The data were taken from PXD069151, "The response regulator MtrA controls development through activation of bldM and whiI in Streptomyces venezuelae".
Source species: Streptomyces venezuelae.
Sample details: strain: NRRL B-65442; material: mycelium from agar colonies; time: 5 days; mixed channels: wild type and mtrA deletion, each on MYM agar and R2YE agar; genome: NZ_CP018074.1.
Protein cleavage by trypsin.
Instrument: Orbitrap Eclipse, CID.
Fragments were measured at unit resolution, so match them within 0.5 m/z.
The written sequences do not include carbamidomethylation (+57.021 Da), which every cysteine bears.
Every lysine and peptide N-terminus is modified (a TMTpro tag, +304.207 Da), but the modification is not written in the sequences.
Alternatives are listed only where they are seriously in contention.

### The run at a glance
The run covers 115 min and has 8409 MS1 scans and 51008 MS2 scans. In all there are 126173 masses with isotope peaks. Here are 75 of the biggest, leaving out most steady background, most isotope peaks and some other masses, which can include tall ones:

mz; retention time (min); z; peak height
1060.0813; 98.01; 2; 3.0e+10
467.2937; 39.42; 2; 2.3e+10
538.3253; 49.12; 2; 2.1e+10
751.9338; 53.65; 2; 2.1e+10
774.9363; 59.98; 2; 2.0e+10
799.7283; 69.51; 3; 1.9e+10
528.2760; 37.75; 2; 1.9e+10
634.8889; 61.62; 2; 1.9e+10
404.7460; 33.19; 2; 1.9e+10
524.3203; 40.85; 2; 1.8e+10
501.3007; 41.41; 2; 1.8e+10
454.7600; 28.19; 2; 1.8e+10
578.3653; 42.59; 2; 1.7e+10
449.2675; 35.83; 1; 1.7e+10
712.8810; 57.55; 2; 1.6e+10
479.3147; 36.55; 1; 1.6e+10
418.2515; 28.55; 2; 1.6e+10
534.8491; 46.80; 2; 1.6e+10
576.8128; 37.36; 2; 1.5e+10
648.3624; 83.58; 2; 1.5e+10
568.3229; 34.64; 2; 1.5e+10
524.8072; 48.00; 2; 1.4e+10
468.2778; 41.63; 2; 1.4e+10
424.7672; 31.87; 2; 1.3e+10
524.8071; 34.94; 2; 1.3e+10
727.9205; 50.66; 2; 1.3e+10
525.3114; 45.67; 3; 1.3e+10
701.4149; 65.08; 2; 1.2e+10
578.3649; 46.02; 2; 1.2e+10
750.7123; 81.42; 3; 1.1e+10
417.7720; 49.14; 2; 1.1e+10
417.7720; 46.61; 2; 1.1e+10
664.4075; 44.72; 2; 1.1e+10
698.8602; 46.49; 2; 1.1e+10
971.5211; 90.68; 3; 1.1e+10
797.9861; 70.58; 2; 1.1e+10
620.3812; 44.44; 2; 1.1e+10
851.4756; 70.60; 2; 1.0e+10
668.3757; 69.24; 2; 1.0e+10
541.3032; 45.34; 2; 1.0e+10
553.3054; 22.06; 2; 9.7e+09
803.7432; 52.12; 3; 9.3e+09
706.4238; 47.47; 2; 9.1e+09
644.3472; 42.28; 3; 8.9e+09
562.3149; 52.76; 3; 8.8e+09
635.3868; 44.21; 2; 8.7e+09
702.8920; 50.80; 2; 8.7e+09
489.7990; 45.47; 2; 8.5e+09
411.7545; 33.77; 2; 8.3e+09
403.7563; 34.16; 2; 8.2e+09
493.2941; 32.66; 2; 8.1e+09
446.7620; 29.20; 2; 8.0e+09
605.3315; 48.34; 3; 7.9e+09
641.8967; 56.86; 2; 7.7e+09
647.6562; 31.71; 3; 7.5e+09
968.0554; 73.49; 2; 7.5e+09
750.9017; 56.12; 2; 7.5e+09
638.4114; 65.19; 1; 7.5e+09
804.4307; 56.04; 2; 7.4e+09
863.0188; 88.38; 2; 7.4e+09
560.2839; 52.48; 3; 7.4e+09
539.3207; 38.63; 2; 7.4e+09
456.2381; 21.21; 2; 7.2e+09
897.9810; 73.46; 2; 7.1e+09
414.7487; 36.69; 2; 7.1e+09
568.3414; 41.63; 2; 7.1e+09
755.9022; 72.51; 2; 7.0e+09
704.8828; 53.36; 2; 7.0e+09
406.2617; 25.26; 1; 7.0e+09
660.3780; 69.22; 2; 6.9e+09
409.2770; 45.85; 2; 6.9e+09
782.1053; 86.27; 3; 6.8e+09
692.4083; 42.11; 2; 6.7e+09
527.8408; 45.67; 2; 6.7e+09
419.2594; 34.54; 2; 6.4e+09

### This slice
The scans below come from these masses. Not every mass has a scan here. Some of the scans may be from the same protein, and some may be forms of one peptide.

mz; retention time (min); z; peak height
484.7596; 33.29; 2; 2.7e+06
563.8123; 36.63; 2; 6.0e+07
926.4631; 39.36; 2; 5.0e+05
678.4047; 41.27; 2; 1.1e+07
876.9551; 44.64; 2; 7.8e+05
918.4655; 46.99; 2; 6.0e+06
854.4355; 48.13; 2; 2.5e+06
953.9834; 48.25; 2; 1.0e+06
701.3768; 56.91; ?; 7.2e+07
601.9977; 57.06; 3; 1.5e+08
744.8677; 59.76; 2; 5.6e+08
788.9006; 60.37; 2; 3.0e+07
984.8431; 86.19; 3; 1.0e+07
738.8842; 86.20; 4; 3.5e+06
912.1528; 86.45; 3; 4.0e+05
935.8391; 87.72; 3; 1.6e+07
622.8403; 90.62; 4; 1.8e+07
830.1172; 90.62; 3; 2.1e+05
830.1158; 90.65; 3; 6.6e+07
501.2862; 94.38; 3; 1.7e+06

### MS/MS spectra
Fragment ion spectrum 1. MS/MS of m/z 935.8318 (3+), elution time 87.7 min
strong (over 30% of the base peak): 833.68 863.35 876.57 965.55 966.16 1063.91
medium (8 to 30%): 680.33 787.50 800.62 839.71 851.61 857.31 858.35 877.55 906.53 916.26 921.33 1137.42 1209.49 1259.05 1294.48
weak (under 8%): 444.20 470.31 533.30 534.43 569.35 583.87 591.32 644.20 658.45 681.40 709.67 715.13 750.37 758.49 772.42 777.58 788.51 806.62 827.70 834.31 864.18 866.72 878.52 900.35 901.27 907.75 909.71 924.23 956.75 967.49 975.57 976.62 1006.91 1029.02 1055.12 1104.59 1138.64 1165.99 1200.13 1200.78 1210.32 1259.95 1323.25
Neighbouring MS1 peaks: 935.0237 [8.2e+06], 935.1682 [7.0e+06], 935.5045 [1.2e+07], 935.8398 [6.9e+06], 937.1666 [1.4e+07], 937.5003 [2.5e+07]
Assignments: b13++ = 965.55 | b15++ = 1063.91 | y9 = 876.57 | b12++ = 916.26 | b16++ = 1137.42 | b19++ = 1259.05 | y9 iso1 = 877.55 | b20++ = 1294.48 | y7 = 680.33 | b18++ = 1209.49 | b11++ = 851.61 | y10 = 975.57 | b6++ = 583.87 | y7 iso1 = 681.40 | b9++ = 772.42 | y10 iso1 = 976.62 | a1 = 709.67 | y11 = 1104.59 | y6 = 533.30
Leading candidate: KAGTTVDFDGTEVPVFGSVAEA, firm, 99%

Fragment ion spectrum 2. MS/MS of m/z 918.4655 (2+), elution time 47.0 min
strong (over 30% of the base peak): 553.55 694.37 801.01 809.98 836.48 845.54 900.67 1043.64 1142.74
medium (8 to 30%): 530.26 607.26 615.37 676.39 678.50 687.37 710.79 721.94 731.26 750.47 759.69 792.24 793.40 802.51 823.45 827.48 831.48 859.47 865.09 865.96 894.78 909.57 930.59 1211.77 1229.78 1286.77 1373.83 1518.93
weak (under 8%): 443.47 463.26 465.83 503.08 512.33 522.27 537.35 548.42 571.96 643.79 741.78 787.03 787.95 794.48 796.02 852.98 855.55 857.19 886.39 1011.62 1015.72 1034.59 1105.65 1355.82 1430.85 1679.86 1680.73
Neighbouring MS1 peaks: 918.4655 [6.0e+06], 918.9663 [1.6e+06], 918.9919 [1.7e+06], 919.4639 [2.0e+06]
Assignments: b9 = 1142.74 | b16++ = 845.54 | b15++ = 809.98 | b8 = 1043.64 | b15-H2O++ = 801.01 | y8 = 694.37 | precursor-H2O++ = 909.57 | b4 or b13++ = 731.26 | b5 = 802.51 | b10 = 1229.78 | y9 = 793.40 | b14++ = 759.69 | b12++ = 687.37 | b7 = 930.59 | b11 = 1286.77 | b12 = 1373.83 | b6 = 859.47 | y7 = 607.26 | b10-H2O = 1211.77 | b10++ = 615.37 | a6 = 831.48 | y8-H2O = 676.39 | y12 = 1034.59 | b9++ = 571.96 | b12-H2O = 1355.82 | a8 = 1015.72 | y13 = 1105.65 | b2 = 537.35 | y5 = 463.26 | y16 = 1430.85 | y9 iso1 = 794.48
Leading candidate: TMGHAGAIVSGSSGTAQ, firm, 99%

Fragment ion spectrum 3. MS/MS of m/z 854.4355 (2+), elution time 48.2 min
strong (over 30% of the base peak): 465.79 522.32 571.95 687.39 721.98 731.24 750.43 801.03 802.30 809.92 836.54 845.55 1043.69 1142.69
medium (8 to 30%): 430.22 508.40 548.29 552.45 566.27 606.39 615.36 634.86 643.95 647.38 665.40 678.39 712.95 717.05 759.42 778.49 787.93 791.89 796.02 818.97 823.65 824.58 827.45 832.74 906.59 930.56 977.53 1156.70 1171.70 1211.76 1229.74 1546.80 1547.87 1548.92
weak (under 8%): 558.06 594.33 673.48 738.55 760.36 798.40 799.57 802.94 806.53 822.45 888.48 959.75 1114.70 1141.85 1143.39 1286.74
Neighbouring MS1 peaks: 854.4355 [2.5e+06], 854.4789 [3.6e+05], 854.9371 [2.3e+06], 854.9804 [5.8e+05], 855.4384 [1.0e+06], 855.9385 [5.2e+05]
Against scan 2, the neutral mass is about 128.06 Da lighter. Shared peaks include that scan's b9, b9++, b10, b10++, b11, b12++, b14++ and b15++. Shifted by that mass: that scan's y8 to 566.27 (y7 here), y9 to 665.40 (y8 here), y12 to 906.59 (y11 here), y13 to 977.53 (y12 here).
Assignments: precursor-H2O++ = 845.55 | b9 = 1142.69 | b15++ = 809.92 | b8 = 1043.69 | b5 = 802.30 | b8++ = 522.32 | b9++ = 571.95 | b12++ = 687.39 | b14++ = 759.42 | y7 = 566.27 | b7 = 930.56 | b10 = 1229.74 | y8 = 665.40 | b10++ = 615.36 | y7-H2O = 548.29 | b11++ = 643.95 | y8-H2O = 647.38 | y12 = 977.53 | b10-H2O = 1211.76 | y11 = 906.59 | y14 = 1171.70 | y9 = 778.49 | y13++ = 558.06 | b3 = 594.33 | b11 = 1286.74 | y11-H2O = 888.48
Leading candidate: TMGHAGAIVSGSSGTA, firm, 99%

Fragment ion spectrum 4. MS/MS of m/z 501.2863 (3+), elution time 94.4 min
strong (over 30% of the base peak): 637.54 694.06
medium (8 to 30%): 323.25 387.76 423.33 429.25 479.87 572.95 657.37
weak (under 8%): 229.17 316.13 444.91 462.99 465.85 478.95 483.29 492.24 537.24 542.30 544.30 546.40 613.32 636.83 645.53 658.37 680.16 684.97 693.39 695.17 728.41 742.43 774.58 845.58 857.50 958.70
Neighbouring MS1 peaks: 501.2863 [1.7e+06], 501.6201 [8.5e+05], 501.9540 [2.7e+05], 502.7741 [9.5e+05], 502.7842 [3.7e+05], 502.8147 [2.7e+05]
Assignments: b11++ = 694.06 | b10++ = 637.54 | b6++ = 423.33 | b7++ = 479.87 | b5++ = 387.76 | y4 = 429.25 | b9++ = 572.95 | y6 = 657.37 | b4++ = 323.25 | b3 = 546.40 | y7 = 728.41 | b4 = 645.53 | y5 = 544.30 | y8 = 857.50 | b6 = 845.58 | y6 iso1 = 658.37 | b7 = 958.70
Leading candidate: AAVVEAIDAEIP, good, 90%

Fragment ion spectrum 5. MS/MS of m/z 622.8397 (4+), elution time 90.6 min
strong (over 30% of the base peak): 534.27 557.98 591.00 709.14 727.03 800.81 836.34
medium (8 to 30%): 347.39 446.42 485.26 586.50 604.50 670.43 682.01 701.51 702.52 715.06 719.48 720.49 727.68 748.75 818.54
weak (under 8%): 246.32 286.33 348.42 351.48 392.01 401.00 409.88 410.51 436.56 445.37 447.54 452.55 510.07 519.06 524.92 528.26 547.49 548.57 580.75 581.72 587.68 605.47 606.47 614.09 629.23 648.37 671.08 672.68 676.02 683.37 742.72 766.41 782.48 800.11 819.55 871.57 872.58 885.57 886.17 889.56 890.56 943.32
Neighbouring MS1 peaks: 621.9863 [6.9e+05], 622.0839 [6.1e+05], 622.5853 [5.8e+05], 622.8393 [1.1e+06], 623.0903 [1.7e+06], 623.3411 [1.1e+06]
Assignments: b12++ = 836.34 | b11++ = 800.81 | b10++ = 727.03 | y7 = 719.48 | y7-H2O = 701.51 | y6 = 604.50 | y3 = 347.39 | b9++ = 670.43 | y4 = 446.42 | y7 iso1 = 720.49 | y7-H2O iso1 = 702.52 | y6-H2O = 586.50 | y8 = 818.54 | y9-H2O = 871.57 | y5 = 547.49 | y6 iso1 = 605.47 | y9 = 889.56 | y8++ = 409.88 | y2 = 246.32 | y4 iso1 = 447.54 | b13++ = 885.57 | y10++ = 519.06 | b14++ = 943.32 | y8 iso1 = 819.55 | y6-H2O iso1 = 587.68 | y9++ = 445.37 | y5 iso1 = 548.57 | y9 iso1 = 890.56
Leading candidate: LALDHVEEQLFAVDGTVTAR, firm, 99%

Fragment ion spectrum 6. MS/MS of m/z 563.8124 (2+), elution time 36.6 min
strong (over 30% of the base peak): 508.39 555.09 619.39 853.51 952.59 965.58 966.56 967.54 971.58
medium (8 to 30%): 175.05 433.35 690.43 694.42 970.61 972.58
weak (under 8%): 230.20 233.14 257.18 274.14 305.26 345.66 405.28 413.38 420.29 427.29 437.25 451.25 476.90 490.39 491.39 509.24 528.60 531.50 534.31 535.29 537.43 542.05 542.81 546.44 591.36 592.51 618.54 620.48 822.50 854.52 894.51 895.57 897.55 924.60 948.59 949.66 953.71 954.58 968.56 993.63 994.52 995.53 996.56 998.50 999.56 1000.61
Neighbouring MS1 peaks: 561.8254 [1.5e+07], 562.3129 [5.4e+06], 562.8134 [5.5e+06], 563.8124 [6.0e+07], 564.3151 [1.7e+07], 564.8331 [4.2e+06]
Assignments: y4 = 508.39 | b3 = 619.39 | b6 = 952.59 | b5 = 853.51 | precursor-H2O++ = 555.09 | b4 = 690.43 | y6 = 694.42 | b1 = 433.35 | y1 = 175.05 | y3-NH3 = 420.29 | a3 = 591.36 | b2 = 490.39 | y2-NH3 = 257.18 | y4 iso1 = 509.24 | a6 = 924.60 | y2 = 274.14 | b6 iso1 = 953.71 | b5 iso1 = 854.52 | b3 iso1 = 620.48
Leading candidate: QGEAYVR, firm, 99%

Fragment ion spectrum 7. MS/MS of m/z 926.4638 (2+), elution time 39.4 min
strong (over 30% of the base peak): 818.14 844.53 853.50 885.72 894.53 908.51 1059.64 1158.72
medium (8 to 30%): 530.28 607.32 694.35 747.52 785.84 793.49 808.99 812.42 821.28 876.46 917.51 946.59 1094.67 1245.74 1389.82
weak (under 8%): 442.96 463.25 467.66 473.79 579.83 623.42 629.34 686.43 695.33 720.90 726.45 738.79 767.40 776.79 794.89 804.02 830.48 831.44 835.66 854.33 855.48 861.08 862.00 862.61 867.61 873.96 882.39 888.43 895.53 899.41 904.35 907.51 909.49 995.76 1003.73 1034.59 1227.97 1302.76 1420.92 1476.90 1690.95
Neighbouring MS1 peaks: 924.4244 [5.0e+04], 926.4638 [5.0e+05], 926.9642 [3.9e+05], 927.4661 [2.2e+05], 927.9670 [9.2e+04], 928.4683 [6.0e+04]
Relative to scan 2, the neutral mass is about 16.00 Da heavier. Recurring here: that scan's y5, y7, y8, y9 and y12. Moved by the same mass: that scan's b7 to 946.59, b8 to 1059.64, b9 to 1158.72, b10 to 1245.74, b11 to 1302.76.
Assignments: b16++ = 853.50 | b16-H2O++ = 844.53 | b9 = 1158.72 | b15++ = 818.14 | b8 = 1059.64 | b15-H2O++ = 808.99 | y8 = 694.35 | y9 = 793.49 | b7 = 946.59 | b8++ = 530.28 | b10 = 1245.74 | y7 = 607.32 | precursor-H2O++ = 917.51 | b12 = 1389.82 | b4 = 747.52 | y10-H2O = 888.43 | y8 iso1 = 695.33 | y5 = 463.25 | b11 = 1302.76 | b13 = 1476.90 | y12 = 1034.59
Leading candidate: TM[+15.9949]GHAGAIVSGSSGTAQ, firm, 98%

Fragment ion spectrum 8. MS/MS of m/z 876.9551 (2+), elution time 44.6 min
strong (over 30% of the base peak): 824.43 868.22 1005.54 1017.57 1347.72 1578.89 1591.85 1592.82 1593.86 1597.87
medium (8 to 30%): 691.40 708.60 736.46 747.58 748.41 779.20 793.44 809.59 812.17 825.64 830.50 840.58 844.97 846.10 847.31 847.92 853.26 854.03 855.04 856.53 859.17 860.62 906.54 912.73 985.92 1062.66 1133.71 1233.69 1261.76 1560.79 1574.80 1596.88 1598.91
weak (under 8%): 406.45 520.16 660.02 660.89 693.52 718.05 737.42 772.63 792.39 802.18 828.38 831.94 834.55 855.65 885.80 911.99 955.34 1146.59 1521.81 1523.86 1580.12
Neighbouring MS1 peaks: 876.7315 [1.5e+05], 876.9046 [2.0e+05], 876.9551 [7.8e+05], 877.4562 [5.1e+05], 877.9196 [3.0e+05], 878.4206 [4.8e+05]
Assignments: precursor-H2O++ = 868.22 | b13 = 1578.89 | b7 = 1005.54 | y10 = 1017.57 | y13 = 1347.72 | y12 = 1233.69 | y7 = 748.41 | b6 = 906.54 | b4 = 736.46 | y8-NH3 = 830.50 | b8 = 1062.66 | b10 = 1261.76 | b9 = 1133.71 | b5 = 793.44 | b13-H2O = 1560.79 | y6 = 691.40 | b4 iso1 = 737.42 | b1 = 406.45 | y11 = 1146.59
Leading candidate: TNSEGLVGAQTTDR, firm, 99%

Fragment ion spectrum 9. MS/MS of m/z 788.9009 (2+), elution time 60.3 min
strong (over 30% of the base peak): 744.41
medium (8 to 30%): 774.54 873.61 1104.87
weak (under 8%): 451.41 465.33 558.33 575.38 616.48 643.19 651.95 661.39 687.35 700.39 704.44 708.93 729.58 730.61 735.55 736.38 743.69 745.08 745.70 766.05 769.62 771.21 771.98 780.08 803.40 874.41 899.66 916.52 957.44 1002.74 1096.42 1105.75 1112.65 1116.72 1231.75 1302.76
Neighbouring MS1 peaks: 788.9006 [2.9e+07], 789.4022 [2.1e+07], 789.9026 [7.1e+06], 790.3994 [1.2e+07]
Assignments: b4 = 774.54 | b5 = 873.61 | precursor-H2O++ = 780.08 | b6 = 1002.74 | b3 = 661.39 | y7 = 704.44 | b1 = 465.33 | y8 = 803.40 | b9 = 1302.76 | y11 = 1112.65 | b7 = 1116.72 | b8 = 1231.75
Leading candidate: CPVIVENDANAA, tentative, 50%; CPVLVENDANAA, tentative, 50%

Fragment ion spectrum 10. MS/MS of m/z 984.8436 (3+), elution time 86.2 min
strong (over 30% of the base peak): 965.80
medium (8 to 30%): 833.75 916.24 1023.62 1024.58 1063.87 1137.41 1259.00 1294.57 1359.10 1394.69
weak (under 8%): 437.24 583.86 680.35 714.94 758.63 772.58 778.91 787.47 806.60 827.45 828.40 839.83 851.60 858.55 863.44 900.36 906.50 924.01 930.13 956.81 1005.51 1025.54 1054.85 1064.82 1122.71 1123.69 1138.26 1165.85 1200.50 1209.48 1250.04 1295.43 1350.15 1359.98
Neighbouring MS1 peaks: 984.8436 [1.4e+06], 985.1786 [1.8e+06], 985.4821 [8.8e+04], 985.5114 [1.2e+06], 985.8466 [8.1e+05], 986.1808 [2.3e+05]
Against scan 1, the neutral mass is about 147.04 Da heavier. Shared peaks include scan 1's b11++, b12++, b13++, b15++, b16++, b18++, b19++ and b20++. Shifted by that mass: that scan's y6 to 680.35 (y7 here), y7 to 827.45 (y8 here), y9 to 1023.62 (y10 here), y10 to 1122.71 (y11 here).
Assignments: b13++ = 965.80 | b21++ = 1359.10 | y10 = 1023.62 | b15++ = 1063.87 | b20++ = 1294.57 | b16++ = 1137.41 | b19++ = 1259.00 | b12++ = 916.24 | y10 iso1 = 1024.58 | b22++ = 1394.69 | y8 = 827.45 | b18++ = 1209.48 | b17++ = 1165.85 | y11 = 1122.71 | b13-H2O++ = 956.81 | b9++ = 772.58 | y7 = 680.35 | b11++ = 851.60 | y4 = 437.24 | y11 iso1 = 1123.69 | y8 iso1 = 828.40
Leading candidate: KAGTTVDFDGTEVPVFGSVAEAM[+15.9949], firm, 99%

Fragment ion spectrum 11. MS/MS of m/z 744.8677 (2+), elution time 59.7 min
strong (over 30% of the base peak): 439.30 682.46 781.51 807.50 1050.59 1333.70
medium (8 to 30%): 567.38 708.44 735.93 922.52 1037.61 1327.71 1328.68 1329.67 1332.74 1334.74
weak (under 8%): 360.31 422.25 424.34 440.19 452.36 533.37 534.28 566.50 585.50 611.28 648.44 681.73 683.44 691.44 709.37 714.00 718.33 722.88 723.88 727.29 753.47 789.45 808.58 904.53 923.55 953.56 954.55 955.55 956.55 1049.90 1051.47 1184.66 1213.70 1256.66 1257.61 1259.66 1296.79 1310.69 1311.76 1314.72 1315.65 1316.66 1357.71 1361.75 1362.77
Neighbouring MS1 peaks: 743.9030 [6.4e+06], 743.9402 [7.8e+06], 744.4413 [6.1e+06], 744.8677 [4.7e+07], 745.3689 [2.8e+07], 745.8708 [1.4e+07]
Assignments: y7 = 807.50 | b3 = 682.46 | b7 = 1050.59 | y3 = 439.30 | b4 = 781.51 | y8 = 922.52 | b2 = 567.38 | y6 = 708.44 | precursor-H2O++ = 735.93 | y9 = 1037.61 | b1 = 452.36 | b9 = 1314.72 | y6-NH3 = 691.44 | y7 iso1 = 808.58 | b8 = 1213.70 | b9 iso1 = 1315.65 | y7-H2O = 789.45 | a1 = 424.34 | y8 iso1 = 923.55 | b7 iso1 = 1051.47 | b3 iso1 = 683.44 | y6 iso1 = 709.37 | y3 iso1 = 440.19
Leading candidate: FDDVPGDYTR, firm, 99%

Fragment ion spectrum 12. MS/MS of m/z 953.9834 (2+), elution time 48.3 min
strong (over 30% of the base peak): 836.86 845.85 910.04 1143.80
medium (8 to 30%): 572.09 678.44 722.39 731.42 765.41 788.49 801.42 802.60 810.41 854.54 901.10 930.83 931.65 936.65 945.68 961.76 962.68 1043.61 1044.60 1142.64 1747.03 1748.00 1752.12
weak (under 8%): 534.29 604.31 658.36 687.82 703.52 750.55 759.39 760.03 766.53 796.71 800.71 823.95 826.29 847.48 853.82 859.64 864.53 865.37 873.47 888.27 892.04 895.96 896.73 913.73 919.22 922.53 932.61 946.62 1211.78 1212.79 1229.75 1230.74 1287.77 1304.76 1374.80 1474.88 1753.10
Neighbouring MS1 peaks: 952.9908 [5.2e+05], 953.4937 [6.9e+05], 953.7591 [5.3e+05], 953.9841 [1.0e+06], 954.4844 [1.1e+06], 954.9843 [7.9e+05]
Compared with scan 2, this peptide measures about 71.04 Da heavier. The peaks in common include scan 2's b6, b7, b8, b9, b9++, b10 and b16++. Moved by the same mass: scan 2's y5 to 534.29 (y6 here), y7 to 678.44 (y8 here), y8 to 765.41 (y9 here), y9 to 864.53 (y10 here).
Assignments: b16++ = 845.85 | b9 = 1142.64 | b7 = 930.83 | b8 = 1043.61 | b4 = 731.42 | y8 = 678.44 | y9 = 765.41 | b7 iso1 = 931.65 | b9++ = 572.09 | y10 = 864.53 | b10 = 1229.75 | y7-NH3 = 604.31 | a4 = 703.52 | b6 = 859.64 | y10-NH3 = 847.48 | y6 = 534.29 | y9 iso1 = 766.53 | b10-H2O = 1211.78
Leading candidate: TMGHAGAIVSGSSGTAQA, firm, 99%

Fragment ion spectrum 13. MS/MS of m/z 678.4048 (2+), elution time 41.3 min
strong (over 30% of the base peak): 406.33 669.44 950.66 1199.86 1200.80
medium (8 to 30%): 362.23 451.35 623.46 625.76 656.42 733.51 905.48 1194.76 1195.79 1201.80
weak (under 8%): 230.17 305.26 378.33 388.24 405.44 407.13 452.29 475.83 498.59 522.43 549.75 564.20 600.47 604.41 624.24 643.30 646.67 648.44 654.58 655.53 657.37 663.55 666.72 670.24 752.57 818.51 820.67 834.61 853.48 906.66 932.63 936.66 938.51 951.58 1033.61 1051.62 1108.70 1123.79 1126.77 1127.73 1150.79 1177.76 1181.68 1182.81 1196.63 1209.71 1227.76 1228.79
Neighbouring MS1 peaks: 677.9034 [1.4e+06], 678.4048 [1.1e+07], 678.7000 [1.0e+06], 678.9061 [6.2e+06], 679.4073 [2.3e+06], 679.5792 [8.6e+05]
Assignments: y6 = 950.66 | b1 = 406.33 | precursor-H2O++ = 669.44 | y3 = 623.46 | b6 = 905.48 | b4 = 733.51 | y1 = 451.35 | y6 iso1 = 951.58 | a1 = 378.33 | y4 = 752.57 | y2 = 522.43 | b5 = 834.61 | b3 = 604.41 | y6++ = 475.83 | y6-H2O = 932.63 | b6 iso1 = 906.66 | y1 iso1 = 452.29 | b1 iso1 = 407.13
Leading candidate: TPTETAK, firm, 98%

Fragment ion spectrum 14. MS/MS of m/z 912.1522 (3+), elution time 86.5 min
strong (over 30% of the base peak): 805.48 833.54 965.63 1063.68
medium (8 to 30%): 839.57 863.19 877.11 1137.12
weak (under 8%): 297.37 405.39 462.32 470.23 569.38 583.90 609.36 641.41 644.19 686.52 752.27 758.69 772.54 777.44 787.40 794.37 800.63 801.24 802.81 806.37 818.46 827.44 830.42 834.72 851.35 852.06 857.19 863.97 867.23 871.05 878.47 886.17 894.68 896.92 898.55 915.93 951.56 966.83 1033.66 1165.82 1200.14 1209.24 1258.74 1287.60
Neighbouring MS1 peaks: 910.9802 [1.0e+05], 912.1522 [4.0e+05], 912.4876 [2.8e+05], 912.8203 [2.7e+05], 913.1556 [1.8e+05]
Compared with scan 1, the neutral mass is about 71.04 Da lighter. The peaks in common include that scan's b9++, b13++, b15++, b16++, b18++ and b19++. Moved by the same mass: that scan's y6 to 462.32 (y5 here), y7 to 609.36 (y6 here), y9 to 805.48 (y8 here).
Assignments: b13++ = 965.63 | y8 = 805.48 | b15++ = 1063.68 | b16++ = 1137.12 | b18++ = 1209.24 | y8 iso1 = 806.37 | y6 = 609.36 | b17++ = 1165.82 | b18-H2O++ = 1200.14 | b9++ = 772.54 | b7++ = 641.41 | b19++ = 1258.74 | y5 = 462.32
Leading candidate: KAGTTVDFDGTEVPVFGSVAE, firm, 99%

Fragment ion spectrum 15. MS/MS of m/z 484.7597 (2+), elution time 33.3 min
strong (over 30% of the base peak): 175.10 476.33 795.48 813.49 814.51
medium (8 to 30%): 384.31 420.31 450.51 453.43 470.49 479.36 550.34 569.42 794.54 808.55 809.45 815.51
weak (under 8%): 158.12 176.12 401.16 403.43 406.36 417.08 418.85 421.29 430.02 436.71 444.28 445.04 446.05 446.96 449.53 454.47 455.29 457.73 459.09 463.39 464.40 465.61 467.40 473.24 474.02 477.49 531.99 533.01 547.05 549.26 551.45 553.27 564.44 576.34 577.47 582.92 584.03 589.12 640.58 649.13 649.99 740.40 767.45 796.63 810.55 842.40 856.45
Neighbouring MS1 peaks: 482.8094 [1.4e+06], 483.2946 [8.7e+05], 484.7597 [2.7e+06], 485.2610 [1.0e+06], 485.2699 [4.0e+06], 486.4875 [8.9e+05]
Assignments: none
Leading candidate: unknown

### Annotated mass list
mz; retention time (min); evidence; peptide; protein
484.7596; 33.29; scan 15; unassigned; -
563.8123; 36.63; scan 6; QGEAYVR; Cholesterol oxidase (A0A5P2AVS3)
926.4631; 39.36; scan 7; TM[+15.9949]GHAGAIVSGSSGTAQ; sucD
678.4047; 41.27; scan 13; TPTETAK; sucD
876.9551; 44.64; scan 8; TNSEGLVGAQTTDR; Cholesterol oxidase (A0A5P2AVS3)
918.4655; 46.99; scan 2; TMGHAGAIVSGSSGTAQ; sucD
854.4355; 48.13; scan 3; TMGHAGAIVSGSSGTA; sucD
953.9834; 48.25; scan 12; TMGHAGAIVSGSSGTAQA; sucD
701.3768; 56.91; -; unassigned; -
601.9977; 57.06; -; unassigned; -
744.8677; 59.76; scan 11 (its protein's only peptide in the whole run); FDDVPGDYTR; AMP-dependent synthetase (A0A5P2CX36) (rests on one peptide)
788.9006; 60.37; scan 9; CPVIVENDANAA (I or L uncertain); Transcriptional regulator (A0A5P2B0R1)
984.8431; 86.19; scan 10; KAGTTVDFDGTEVPVFGSVAEAM[+15.9949]; sucD
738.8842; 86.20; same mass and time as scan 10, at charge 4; KAGTTVDFDGTEVPVFGSVAEAM[+15.9949]; sucD
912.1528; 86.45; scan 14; KAGTTVDFDGTEVPVFGSVAE; sucD
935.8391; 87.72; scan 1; KAGTTVDFDGTEVPVFGSVAEA; sucD
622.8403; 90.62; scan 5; LALDHVEEQLFAVDGTVTAR; Transcriptional regulator (A0A5P2B0R1)
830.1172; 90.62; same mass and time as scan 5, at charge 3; LALDHVEEQLFAVDGTVTAR; Transcriptional regulator (A0A5P2B0R1)
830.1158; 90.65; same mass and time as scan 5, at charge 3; LALDHVEEQLFAVDGTVTAR; Transcriptional regulator (A0A5P2B0R1)
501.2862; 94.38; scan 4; AAVVEAIDAEIP; sucD

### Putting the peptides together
- Scans 1, 2, 3, 4, 7, 10, 12, 13 and 14: 8 peptides of Succinate--CoA ligase [ADP-forming] subunit alpha (sucD, A0A5P2DU92). These scans cover residues 43-65, 84-95, 248-265 and 280-286 of its 295 residues.
- Scans 5 and 9: 2 peptides of Transcriptional regulator (DEJ46_34100, A0A5P2B0R1). These scans cover residues 189-200 and 365-384 of its 385 residues.
- Scans 6 and 8: 2 peptides of Cholesterol oxidase (DEJ46_15240, A0A5P2AVS3). These scans cover residues 320-333 and 563-569 of its 611 residues.